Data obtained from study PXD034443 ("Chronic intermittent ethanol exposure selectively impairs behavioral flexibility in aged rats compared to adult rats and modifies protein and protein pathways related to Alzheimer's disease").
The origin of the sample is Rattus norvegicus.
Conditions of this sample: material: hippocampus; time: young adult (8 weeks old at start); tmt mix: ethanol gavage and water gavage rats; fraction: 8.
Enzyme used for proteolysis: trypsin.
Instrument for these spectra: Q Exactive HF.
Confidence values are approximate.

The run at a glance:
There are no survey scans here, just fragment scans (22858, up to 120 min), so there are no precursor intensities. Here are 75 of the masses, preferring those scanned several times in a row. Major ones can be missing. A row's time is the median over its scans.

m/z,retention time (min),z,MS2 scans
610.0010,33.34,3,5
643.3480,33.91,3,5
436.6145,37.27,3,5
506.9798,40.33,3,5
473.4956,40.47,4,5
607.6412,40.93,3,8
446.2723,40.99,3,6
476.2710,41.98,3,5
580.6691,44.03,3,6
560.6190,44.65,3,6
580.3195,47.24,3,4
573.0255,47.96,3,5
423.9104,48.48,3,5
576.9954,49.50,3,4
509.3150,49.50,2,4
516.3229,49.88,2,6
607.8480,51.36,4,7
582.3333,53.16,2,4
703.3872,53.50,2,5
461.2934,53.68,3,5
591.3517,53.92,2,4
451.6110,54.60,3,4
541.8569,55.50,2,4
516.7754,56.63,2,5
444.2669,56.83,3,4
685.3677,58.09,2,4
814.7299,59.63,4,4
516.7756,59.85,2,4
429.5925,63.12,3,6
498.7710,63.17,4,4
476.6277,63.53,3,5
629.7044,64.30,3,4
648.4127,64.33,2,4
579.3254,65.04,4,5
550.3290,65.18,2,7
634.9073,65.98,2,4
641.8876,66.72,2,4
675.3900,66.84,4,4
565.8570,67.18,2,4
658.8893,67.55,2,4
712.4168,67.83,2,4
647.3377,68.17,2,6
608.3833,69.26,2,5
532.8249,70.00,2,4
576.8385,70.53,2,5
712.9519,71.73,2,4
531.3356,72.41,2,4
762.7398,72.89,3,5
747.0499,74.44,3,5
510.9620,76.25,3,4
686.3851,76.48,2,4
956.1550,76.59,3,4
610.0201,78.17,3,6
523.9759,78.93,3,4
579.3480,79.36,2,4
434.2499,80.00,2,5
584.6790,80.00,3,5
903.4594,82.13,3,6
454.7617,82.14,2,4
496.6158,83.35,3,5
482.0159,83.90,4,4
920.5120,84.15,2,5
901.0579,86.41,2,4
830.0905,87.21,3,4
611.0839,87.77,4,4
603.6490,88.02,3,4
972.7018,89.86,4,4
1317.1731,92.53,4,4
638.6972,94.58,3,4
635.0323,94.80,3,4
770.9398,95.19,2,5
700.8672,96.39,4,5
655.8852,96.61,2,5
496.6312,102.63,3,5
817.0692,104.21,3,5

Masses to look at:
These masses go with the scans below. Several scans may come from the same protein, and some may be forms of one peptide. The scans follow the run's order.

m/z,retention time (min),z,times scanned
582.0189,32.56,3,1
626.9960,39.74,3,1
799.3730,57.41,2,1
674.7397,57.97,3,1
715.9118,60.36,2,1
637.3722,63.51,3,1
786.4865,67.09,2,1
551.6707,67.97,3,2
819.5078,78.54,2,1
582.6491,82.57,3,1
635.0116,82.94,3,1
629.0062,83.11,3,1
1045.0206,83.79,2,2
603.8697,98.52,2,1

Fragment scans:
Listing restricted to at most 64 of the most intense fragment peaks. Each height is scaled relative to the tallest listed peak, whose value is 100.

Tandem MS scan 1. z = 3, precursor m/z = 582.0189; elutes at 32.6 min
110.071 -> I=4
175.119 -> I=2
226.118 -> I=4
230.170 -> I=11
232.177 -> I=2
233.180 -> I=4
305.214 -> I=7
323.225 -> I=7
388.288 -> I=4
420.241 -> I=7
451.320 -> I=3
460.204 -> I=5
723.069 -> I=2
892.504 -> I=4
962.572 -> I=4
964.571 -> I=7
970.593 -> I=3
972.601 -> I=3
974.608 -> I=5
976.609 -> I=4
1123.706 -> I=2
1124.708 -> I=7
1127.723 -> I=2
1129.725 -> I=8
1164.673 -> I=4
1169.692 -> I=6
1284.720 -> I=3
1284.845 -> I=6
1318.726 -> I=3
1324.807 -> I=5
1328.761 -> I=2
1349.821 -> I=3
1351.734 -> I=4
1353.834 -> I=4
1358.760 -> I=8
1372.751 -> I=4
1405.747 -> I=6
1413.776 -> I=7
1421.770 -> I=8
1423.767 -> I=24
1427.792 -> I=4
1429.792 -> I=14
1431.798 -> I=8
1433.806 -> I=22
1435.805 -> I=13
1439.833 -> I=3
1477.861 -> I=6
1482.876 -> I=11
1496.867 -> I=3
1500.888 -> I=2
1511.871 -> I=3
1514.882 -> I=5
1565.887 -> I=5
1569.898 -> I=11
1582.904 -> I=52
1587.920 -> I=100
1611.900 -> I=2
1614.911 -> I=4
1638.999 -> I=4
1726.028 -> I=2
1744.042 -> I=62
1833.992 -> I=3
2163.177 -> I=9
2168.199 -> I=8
Possible peptides:
1. (tmtpro)-DK(tmtpro)K(tmtpro)PQES (prob. 0.90)
Protein: Band 4.1-like protein 1 (Epb41l1, Q9WTP0)
Annotated peaks:
305.214: whole tag
420.241: b1
460.204: y4
892.504: y5
1284.845: b3
1324.807: y6
1638.999: b6
1744.042: precursor

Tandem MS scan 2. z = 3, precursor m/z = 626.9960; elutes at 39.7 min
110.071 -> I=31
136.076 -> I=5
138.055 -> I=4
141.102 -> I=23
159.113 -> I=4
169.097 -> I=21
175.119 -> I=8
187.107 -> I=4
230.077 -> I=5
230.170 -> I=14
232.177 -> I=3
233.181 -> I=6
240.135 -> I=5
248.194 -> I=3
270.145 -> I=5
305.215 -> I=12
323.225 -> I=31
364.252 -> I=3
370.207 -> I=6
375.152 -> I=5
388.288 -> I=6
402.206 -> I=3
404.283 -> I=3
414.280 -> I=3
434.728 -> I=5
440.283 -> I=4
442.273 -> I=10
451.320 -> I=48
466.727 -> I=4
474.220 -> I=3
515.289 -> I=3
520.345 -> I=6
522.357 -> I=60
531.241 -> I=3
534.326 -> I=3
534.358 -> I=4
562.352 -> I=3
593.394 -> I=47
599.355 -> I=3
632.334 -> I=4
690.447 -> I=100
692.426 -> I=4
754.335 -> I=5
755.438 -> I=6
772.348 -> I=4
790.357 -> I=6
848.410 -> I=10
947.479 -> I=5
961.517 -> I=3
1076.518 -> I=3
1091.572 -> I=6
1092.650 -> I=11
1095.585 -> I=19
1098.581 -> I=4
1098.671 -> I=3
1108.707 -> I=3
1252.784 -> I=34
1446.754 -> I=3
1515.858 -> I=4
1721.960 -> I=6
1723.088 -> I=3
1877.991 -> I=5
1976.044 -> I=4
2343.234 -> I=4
Possible peptides:
1. VSTADSTQVDGGAPAAK(tmtpro) (prob. 0.90)
Protein: Band 4.1-like protein 1 (Epb41l1, Q9WTP0)
Annotated peaks:
159.113: a2
169.097: b2-H2O
187.107: b2
230.077: internal-DGG
240.135: internal-APA
270.145: b3-H2O
305.215: whole tag
375.152: internal-STAD
451.320: y1
474.220: b5
522.357: y2
593.394: y3
690.447: y4
772.348: b8-H2O
790.357: b8

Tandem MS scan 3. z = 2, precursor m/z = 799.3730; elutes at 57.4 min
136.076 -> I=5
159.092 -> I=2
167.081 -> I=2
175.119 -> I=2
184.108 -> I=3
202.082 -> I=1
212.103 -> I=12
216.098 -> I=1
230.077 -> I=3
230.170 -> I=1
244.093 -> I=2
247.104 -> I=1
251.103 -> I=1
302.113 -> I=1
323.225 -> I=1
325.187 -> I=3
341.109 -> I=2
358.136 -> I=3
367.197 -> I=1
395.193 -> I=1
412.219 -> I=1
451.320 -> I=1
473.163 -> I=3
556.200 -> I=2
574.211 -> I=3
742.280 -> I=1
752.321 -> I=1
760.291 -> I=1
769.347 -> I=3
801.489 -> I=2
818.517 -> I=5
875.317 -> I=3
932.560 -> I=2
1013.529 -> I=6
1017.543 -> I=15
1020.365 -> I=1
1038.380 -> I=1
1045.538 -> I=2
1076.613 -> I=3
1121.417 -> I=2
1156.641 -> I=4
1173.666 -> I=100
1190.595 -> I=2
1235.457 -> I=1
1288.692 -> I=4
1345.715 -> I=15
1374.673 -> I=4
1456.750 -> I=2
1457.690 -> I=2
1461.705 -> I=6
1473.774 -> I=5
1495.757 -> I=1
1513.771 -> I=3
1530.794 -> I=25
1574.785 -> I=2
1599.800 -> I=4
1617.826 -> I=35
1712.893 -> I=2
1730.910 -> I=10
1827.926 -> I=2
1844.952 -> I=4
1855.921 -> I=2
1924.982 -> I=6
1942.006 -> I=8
Possible peptides: unknown

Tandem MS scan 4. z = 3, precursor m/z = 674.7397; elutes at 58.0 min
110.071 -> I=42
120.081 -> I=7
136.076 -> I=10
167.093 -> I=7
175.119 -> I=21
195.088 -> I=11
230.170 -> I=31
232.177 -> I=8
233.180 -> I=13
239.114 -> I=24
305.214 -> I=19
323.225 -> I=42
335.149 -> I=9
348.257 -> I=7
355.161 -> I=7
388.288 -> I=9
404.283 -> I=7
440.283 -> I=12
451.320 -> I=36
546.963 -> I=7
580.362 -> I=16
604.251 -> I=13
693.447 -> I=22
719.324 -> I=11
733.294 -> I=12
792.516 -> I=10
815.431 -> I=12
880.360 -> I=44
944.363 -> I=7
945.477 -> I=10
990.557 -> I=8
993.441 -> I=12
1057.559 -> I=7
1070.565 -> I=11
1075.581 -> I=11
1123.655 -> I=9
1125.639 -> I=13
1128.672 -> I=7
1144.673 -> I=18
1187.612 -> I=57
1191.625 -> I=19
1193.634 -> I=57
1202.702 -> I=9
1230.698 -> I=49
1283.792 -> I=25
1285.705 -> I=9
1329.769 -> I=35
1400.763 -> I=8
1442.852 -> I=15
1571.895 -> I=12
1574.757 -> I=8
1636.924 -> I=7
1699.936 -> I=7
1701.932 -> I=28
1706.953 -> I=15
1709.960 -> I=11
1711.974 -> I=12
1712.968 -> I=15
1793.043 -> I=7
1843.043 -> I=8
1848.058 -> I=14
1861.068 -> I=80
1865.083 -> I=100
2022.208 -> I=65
Possible peptides:
1. (tmtpro)-K(tmtpro)SNYEVLEK(tmtpro) (prob. 0.99)
Protein: Focal adhesion kinase 1 (Ptk2, O35346)
Annotated peaks:
136.076: immonium Y
305.214: whole tag
451.320: y1
580.362: y2
693.447: y3
792.516: y4
1202.702: a5
1230.698: b5
1285.705: y8
1329.769: b6
1442.852: b7
1571.895: b8
2022.208: precursor

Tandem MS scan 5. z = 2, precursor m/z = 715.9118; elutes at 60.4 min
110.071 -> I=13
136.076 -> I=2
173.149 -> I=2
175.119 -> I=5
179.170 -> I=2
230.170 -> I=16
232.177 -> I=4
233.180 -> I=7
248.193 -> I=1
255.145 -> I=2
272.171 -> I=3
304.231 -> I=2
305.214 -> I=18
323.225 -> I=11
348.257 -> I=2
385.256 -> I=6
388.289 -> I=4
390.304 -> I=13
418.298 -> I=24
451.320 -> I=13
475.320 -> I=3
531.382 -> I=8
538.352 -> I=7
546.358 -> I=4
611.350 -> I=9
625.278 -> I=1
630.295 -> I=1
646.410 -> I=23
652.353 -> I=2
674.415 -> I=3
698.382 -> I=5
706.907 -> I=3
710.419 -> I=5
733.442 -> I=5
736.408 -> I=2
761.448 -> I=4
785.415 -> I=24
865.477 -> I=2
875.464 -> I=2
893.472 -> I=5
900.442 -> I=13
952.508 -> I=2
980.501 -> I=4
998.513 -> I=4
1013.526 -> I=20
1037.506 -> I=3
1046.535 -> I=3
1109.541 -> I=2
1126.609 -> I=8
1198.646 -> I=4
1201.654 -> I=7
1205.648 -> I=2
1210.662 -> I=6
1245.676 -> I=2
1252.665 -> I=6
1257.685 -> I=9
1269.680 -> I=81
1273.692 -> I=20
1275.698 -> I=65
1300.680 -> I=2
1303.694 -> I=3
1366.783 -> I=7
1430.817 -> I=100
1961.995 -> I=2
Possible peptides:
1. (tmtpro)-ILDSC(cam)SK(tmtpro) (prob. 0.99)
Protein: Metabotropic glutamate receptor 2 (Grm2, P31421)
Annotated peaks:
305.214: whole tag
390.304: a1
418.298: b1
451.320: y1
531.382: b2
538.352: y2
646.410: b3
698.382: y3
706.907: precursor-H2O++
733.442: b4
785.415: y4
865.477: a5
875.464: b5-H2O
893.472: b5
900.442: y5
952.508: a6
980.501: b6
1013.526: y6
1430.817: precursor

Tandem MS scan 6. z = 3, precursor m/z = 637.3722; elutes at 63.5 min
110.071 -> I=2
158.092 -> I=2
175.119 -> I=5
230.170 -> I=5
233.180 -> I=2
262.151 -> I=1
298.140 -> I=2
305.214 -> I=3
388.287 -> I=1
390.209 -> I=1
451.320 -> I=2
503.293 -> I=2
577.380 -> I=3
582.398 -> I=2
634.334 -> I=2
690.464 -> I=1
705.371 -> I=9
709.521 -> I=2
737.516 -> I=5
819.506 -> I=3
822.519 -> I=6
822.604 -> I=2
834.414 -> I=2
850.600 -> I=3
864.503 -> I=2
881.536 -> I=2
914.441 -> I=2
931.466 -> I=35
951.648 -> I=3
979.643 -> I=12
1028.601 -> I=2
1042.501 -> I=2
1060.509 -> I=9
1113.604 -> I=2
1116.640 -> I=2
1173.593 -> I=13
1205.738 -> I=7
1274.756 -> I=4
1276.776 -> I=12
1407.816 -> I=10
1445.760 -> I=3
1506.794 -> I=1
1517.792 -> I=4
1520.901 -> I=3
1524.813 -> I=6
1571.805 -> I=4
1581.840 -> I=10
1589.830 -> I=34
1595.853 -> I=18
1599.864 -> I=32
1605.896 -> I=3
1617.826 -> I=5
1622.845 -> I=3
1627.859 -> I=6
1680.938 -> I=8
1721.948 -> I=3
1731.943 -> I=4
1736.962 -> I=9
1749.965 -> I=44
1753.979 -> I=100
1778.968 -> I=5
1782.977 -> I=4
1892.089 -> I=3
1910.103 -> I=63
Possible peptides:
1. (tmtpro)-K(tmtpro)IEPEAMLQSR (prob. 0.99)
Protein: Band 4.1-like protein 1 (Epb41l1, Q9WTP0)
Annotated peaks:
158.092: y1-NH3
175.119: y1
262.151: y2
298.140: internal-PEA
305.214: whole tag
390.209: y3
503.293: y4
634.334: y5
705.371: y6
709.521: a1
737.516: b1
822.604: a2
834.414: y7
850.600: b2
914.441: y8-NH3
931.466: y8
951.648: a3
979.643: b3
1042.501: y9-H2O
1060.509: y9
1173.593: y10
1205.738: b5
1276.776: b6
1407.816: b7
1520.901: b8
1910.103: precursor

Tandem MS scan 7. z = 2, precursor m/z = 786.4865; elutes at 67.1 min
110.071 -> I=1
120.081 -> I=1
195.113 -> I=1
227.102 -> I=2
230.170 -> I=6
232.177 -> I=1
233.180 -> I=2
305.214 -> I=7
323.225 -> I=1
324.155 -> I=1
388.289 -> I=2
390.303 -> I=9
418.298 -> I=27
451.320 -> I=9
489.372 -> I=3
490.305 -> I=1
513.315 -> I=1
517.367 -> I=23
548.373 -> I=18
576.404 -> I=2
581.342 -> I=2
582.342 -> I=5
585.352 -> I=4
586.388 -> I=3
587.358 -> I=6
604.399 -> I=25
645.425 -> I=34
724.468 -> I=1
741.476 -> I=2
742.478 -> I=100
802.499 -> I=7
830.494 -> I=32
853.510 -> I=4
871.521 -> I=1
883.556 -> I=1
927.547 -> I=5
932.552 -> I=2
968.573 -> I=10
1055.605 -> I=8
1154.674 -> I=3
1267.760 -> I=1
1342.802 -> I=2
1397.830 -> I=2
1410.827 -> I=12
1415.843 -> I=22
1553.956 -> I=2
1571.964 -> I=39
Possible peptides:
1. (tmtpro)-LVSPEPPPK(tmtpro) (prob. 0.99)
Protein: Band 4.1-like protein 1 (Epb41l1, Q9WTP0)
Annotated peaks:
195.113: internal-PP
227.102: internal-PE
305.214: whole tag
324.155: internal-PEP
390.303: a1
418.298: b1
451.320: y1
489.372: a2
517.367: b2
548.373: y2
576.404: a3
586.388: b3-H2O
604.399: b3
645.425: y3
724.468: y4-H2O
742.478: y4
802.499: a5
830.494: b5
853.510: y5-H2O
871.521: y5
927.547: b6
968.573: y6
1055.605: y7
1154.674: y8
1571.964: precursor

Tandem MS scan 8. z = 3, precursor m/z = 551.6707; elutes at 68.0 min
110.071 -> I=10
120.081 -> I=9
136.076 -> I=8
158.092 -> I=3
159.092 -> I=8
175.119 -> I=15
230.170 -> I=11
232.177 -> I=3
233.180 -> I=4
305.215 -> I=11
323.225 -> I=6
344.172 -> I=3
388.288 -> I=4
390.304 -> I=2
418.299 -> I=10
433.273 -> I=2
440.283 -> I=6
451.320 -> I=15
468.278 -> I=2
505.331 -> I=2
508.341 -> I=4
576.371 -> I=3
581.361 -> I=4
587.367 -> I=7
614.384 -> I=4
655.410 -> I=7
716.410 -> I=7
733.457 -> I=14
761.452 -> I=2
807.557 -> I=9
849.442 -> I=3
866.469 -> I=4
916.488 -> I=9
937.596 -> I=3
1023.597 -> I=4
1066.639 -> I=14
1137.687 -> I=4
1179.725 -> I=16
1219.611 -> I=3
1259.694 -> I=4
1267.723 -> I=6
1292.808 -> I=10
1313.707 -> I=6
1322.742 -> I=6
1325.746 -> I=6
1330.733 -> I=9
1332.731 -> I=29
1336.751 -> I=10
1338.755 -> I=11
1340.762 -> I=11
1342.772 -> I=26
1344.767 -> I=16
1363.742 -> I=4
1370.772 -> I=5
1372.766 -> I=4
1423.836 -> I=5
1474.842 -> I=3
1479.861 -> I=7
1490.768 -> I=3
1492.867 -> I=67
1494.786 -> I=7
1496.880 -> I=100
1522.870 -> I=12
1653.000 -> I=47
Possible peptides:
1. (tmtpro)-K(tmtpro)AEELLWR (prob. 0.90)
Protein: Nonsense-mediated mRNA decay factor (Smg5, E9PU03)
Annotated peaks:
158.092: y1-NH3
159.092: immonium W
175.119: y1
305.215: whole tag
344.172: y2-NH3
581.361: b5-H2O++
587.367: y4
716.410: y5
916.488: y7
937.596: b3
1066.639: b4
1179.725: b5
1292.808: b6
1653.000: precursor

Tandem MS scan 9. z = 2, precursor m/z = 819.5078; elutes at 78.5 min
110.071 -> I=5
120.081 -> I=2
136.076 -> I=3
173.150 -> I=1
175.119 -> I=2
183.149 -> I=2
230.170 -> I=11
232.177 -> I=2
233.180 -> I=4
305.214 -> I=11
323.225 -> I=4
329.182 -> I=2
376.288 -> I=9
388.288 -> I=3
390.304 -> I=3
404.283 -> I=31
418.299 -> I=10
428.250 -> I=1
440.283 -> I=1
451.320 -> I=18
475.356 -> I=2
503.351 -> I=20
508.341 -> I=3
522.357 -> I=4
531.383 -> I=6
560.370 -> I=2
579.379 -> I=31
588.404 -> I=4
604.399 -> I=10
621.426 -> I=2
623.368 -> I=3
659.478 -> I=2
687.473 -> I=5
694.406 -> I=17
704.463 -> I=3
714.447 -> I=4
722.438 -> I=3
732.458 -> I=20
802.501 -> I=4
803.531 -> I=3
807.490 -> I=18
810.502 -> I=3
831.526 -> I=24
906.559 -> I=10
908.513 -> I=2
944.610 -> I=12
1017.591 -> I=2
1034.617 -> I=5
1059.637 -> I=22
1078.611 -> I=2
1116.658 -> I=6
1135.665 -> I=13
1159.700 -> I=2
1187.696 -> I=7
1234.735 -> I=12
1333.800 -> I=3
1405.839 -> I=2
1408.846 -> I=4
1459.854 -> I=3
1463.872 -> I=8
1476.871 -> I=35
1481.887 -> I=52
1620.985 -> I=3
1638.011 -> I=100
Possible peptides:
1. (tmtpro)-VVTLGLGDAGK(tmtpro) (prob. 0.55)
2. (tmtpro)-VVTLGLDGAGK(tmtpro) (prob. 0.15)
3. anything else (prob. 0.30)
The peaks leave doubt about the order of one residue pair.
Annotated peaks under the best match:
305.214: whole tag
376.288: a1
404.283: b1
451.320: y1
475.356: a2
503.351: b2
508.341: y2
579.379: y3
604.399: b3
694.406: y4
810.502: precursor-H2O++
944.610: b7
1017.591: y8-NH3
1034.617: y8
1059.637: b8
1135.665: y9
1159.700: a10
1187.696: b10
1234.735: y10
1638.011: precursor

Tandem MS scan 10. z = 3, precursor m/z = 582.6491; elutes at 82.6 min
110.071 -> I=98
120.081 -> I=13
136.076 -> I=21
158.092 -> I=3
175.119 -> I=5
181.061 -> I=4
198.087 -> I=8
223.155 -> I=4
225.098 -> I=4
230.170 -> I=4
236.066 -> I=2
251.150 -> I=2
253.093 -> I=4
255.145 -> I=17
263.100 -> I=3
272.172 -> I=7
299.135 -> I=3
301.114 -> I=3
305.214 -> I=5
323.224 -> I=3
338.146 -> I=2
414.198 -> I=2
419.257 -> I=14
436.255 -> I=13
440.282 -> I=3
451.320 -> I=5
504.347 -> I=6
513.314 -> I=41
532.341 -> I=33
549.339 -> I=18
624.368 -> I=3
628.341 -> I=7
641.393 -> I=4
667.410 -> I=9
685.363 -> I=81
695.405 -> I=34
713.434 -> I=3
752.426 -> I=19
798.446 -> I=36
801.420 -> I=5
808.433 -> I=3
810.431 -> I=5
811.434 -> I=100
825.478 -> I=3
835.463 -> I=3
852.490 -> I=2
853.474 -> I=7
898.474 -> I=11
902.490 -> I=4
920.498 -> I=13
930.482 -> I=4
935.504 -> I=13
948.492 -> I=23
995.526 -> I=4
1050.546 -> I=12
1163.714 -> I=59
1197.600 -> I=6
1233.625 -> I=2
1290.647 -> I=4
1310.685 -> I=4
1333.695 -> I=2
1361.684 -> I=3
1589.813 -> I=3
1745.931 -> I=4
Possible peptides: unassigned

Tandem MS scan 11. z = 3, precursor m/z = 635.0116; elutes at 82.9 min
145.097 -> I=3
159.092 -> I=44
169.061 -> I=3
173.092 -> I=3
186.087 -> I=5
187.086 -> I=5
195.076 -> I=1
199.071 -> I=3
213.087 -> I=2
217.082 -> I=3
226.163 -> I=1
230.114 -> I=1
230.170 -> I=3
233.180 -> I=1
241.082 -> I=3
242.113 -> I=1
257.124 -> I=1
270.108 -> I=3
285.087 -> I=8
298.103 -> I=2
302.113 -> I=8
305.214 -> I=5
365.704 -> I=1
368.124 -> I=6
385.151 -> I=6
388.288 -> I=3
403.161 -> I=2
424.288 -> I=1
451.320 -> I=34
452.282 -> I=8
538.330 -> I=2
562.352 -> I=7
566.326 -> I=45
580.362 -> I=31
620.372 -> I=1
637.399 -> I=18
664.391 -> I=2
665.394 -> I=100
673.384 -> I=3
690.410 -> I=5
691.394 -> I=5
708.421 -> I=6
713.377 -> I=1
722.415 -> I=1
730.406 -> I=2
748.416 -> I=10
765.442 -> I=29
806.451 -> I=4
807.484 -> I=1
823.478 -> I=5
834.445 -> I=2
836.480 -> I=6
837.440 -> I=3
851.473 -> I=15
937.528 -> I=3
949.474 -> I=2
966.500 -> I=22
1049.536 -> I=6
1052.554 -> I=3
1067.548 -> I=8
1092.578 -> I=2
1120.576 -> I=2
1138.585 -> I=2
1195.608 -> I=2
Possible peptides:
1. (tmtpro)-FNVWDTAGQEK(tmtpro) (prob. 0.99)
Protein: GTP-binding nuclear protein Ran (Ran, P62828) (or a close relative)
Annotated peaks:
145.097: internal-TA-CO
159.092: immonium W
173.092: internal-TA
186.087: internal-GQ
199.071: internal-DT-H2O
217.082: internal-DT
226.163: y1++
230.114: internal-TAG
257.124: internal-AGQ
302.113: internal-WD
305.214: whole tag
385.151: internal-WDT-H2O
403.161: internal-WDT
424.288: a1
451.320: y1
452.282: b1
538.330: a2
562.352: y2-H2O
566.326: b2
580.362: y2
637.399: a3
665.394: b3
690.410: y3-H2O
691.394: y3-NH3
708.421: y3
748.416: y4-NH3
765.442: y4
823.478: a4
834.445: b4-NH3
836.480: y5
851.473: b4
937.528: y6
949.474: b5-NH3
966.500: b5
1049.536: b6-H2O
1052.554: y7
1067.548: b6
1120.576: b7-H2O
1138.585: b7
1195.608: b8

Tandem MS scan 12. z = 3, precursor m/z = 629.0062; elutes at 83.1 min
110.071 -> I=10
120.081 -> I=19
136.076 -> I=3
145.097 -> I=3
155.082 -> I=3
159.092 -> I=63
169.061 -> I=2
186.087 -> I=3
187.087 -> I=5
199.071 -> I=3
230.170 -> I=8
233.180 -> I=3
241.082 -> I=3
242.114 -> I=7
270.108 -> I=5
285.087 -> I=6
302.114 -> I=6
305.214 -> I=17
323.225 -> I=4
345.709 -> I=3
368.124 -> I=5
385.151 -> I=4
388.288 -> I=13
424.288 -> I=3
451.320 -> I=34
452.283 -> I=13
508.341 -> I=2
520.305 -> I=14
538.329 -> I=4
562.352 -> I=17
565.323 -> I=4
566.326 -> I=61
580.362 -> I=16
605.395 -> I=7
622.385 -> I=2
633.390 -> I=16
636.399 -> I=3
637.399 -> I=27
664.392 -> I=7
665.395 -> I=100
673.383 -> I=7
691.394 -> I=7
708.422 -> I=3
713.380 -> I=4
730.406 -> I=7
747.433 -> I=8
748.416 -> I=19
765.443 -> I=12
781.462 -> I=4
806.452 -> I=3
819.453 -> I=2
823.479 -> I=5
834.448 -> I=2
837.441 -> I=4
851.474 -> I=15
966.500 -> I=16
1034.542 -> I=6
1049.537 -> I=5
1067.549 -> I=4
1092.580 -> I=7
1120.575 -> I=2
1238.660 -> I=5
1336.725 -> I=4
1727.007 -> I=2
Relative to scan 11, the neutral mass is about 18.02 Da lighter. The peaks in common include that scan's b2, b3, b4, b5, y1, y2, y3 and y4. Shifted by that mass: that scan's b6 to 1049.537, b7 to 1120.575, y7 to 1034.542.
Possible peptides:
1. (tmtpro)-FNVWDT(-h2o)AGQEK(tmtpro) (prob. 0.85)
2. anything else (prob. 0.15)
Protein: GTP-binding nuclear protein Ran (Ran, P62828) (or a close relative)
Annotated peaks:
120.081: immonium F
155.082: internal-T(-h2o)A
159.092: immonium W
186.087: internal-GQ
199.071: internal-DT(-h2o)
270.108: internal-DT(-h2o)A
302.114: internal-WD
305.214: whole tag
345.709: y3-H2O++
385.151: internal-WDT(-h2o)
424.288: a1
451.320: y1
452.283: b1
538.329: a2
562.352: y2-H2O
566.326: b2
580.362: y2
637.399: a3
665.395: b3
691.394: y3-NH3
708.422: y3
747.433: y4-H2O
748.416: y4-NH3
765.443: y4
819.453: y5-NH3
823.479: a4
834.448: b4-NH3
851.474: b4
966.500: b5
1034.542: y7
1049.537: b6
1092.580: a7
1120.575: b7

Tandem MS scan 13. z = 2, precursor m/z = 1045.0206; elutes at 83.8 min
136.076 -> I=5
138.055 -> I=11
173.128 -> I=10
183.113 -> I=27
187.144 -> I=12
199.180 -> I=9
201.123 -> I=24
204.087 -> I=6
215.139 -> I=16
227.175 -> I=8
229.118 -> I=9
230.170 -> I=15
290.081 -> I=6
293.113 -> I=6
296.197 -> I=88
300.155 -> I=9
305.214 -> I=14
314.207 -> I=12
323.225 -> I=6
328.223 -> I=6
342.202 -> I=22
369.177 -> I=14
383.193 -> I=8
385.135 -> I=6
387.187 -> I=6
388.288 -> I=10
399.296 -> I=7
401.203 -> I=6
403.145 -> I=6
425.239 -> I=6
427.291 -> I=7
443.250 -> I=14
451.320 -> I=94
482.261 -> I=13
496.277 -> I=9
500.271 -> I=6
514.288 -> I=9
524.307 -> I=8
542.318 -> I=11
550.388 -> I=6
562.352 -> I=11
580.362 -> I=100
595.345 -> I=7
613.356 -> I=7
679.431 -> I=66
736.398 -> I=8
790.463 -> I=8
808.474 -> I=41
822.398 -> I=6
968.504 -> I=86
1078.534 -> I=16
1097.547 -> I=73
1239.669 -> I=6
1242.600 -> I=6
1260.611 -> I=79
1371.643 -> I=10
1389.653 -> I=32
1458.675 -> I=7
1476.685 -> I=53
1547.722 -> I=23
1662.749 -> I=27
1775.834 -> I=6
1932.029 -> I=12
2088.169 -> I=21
Possible peptides:
1. VTLLDASEYEC(cam)EVEK(tmtpro) (prob. 0.99)
Protein: Band 4.1-like protein 1 (Epb41l1, Q9WTP0)
Annotated peaks:
136.076: immonium Y
173.128: a2
183.113: b2-H2O
187.144: internal-TL-CO
199.180: internal-LL-CO
201.123: b2
215.139: internal-TL
227.175: internal-LL
229.118: internal-LD
290.081: internal-EC(cam)
293.113: internal-EY
296.197: b3-H2O
300.155: internal-LDA
305.214: whole tag
314.207: b3
328.223: internal-TLL
342.202: internal-LLD
387.187: internal-LDAS
399.296: a4
403.145: internal-DASE
427.291: b4
443.250: internal-TLLD
451.320: y1
524.307: b5-H2O
542.318: b5
562.352: y2-H2O
580.362: y2
595.345: b6-H2O
613.356: b6
679.431: y3
790.463: y4-H2O
808.474: y4
968.504: y5
1097.547: y6
1242.600: y7-H2O
1260.611: y7
1371.643: y8-H2O
1389.653: y8
1458.675: y9-H2O
1476.685: y9
1547.722: y10
1662.749: y11
1775.834: y12

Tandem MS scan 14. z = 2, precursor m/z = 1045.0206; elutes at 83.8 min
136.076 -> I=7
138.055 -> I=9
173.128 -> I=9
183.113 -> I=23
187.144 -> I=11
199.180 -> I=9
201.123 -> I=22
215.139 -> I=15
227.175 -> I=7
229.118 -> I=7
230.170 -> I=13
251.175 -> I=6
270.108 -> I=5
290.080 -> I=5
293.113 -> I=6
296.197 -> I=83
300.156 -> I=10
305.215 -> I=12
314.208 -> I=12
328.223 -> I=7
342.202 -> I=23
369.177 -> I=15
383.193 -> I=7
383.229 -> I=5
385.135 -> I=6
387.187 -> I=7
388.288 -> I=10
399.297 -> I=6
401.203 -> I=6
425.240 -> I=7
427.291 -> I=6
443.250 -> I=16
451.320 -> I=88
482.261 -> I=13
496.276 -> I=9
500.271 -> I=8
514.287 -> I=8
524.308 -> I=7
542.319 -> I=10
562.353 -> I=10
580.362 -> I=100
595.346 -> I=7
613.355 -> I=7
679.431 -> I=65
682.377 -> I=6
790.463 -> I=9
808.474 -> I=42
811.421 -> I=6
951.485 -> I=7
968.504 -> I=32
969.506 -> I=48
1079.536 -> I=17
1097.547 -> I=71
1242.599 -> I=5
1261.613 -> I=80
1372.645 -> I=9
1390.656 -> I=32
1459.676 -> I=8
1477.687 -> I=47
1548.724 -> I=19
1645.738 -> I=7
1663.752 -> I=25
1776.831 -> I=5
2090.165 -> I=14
The same precursor as scan 13 and at about the same time. Recurring here: scan 13's b5, b6, y1, y2, y3, y4, y5 and y6.
Possible peptides:
1. VTLLDASEYEC(cam)EVEK(tmtpro) (prob. 0.99)
Protein: Band 4.1-like protein 1 (Epb41l1, Q9WTP0)
Annotated peaks:
136.076: immonium Y
173.128: a2
183.113: b2-H2O
187.144: internal-TL-CO
199.180: internal-LL-CO
201.123: b2
215.139: internal-TL
227.175: internal-LL
229.118: internal-LD
290.080: internal-EC(cam)
293.113: internal-EY
296.197: b3-H2O
300.156: internal-LDA
305.215: whole tag
314.208: b3
328.223: internal-TLL
342.202: internal-LLD
387.187: internal-LDAS
399.297: a4
427.291: b4
443.250: internal-TLLD
451.320: y1
524.308: b5-H2O
542.319: b5
562.353: y2-H2O
580.362: y2
595.346: b6-H2O
613.355: b6
679.431: y3
682.377: b7-H2O
790.463: y4-H2O
808.474: y4
811.421: b8-H2O
951.485: y5-NH3
968.504: y5
1079.536: y6-H2O
1097.547: y6
1242.599: y7-H2O

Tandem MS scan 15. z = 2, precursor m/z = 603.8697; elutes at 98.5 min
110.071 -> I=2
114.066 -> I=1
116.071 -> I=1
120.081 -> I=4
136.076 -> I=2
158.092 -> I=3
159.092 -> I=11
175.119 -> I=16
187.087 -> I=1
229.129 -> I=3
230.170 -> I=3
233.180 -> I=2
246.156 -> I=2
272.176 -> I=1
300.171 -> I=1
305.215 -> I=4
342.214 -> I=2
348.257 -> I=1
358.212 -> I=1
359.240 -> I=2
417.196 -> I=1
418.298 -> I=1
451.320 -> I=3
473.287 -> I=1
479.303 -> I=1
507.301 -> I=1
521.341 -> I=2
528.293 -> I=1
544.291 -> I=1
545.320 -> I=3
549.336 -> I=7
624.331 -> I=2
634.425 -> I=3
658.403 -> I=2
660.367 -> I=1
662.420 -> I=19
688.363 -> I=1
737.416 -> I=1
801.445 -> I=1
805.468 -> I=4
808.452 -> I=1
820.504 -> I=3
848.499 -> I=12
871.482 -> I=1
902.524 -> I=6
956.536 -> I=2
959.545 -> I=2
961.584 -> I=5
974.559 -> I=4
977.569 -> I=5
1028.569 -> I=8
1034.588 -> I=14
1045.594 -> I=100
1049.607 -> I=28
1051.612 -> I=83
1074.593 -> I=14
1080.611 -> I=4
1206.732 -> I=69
Possible peptides:
1. (tmtpro)-PFLWLAR (prob. 0.99)
Protein: GTP-binding nuclear protein Ran (Ran, P62828)
Annotated peaks:
120.081: immonium F
158.092: y1-NH3
159.092: immonium W
175.119: y1
229.129: y2-NH3
246.156: y2
305.215: whole tag
342.214: y3-NH3
359.240: y3
521.341: a2
528.293: y4-NH3
545.320: y4
549.336: b2
634.425: a3
658.403: y5
662.420: b3
805.468: y6
820.504: a4
848.499: b4
961.584: b5
1206.732: precursor

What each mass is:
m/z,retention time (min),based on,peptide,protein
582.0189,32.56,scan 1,(tmtpro)-DK(tmtpro)K(tmtpro)PQES,Epb41l1
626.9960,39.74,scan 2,VSTADSTQVDGGAPAAK(tmtpro),Epb41l1
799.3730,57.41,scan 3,unknown,-
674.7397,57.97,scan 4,(tmtpro)-K(tmtpro)SNYEVLEK(tmtpro),Ptk2
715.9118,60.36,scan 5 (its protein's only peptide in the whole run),(tmtpro)-ILDSC(cam)SK(tmtpro),Grm2 (rests on one peptide)
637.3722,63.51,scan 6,(tmtpro)-K(tmtpro)IEPEAMLQSR,Epb41l1
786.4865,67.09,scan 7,(tmtpro)-LVSPEPPPK(tmtpro),Epb41l1
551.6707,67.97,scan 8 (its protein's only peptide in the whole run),(tmtpro)-K(tmtpro)AEELLWR,Smg5 (rests on one peptide)
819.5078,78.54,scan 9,(tmtpro)-VVTLGLGDAGK(tmtpro) (uncertain),-
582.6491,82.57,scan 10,unknown,-
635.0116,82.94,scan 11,(tmtpro)-FNVWDTAGQEK(tmtpro),Ran (or a close relative)
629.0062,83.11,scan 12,(tmtpro)-FNVWDT(-h2o)AGQEK(tmtpro),Ran (or a close relative)
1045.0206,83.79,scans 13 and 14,VTLLDASEYEC(cam)EVEK(tmtpro),Epb41l1
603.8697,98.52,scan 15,(tmtpro)-PFLWLAR,Ran

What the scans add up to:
- Scans 1, 2, 6, 7, 13 and 14: 5 peptides of Band 4.1-like protein 1 (Epb41l1, Q9WTP0). These scans cover residues 101-115, 376-384, 709-736 and 873-879 of its 879 residues.
- Scans 11, 12 and 15: 2 peptides of GTP-binding nuclear protein Ran (Ran, P62828). These scans cover residues 61-71 and 160-166 of its 216 residues. 1 of the peptides could also come from a close relative.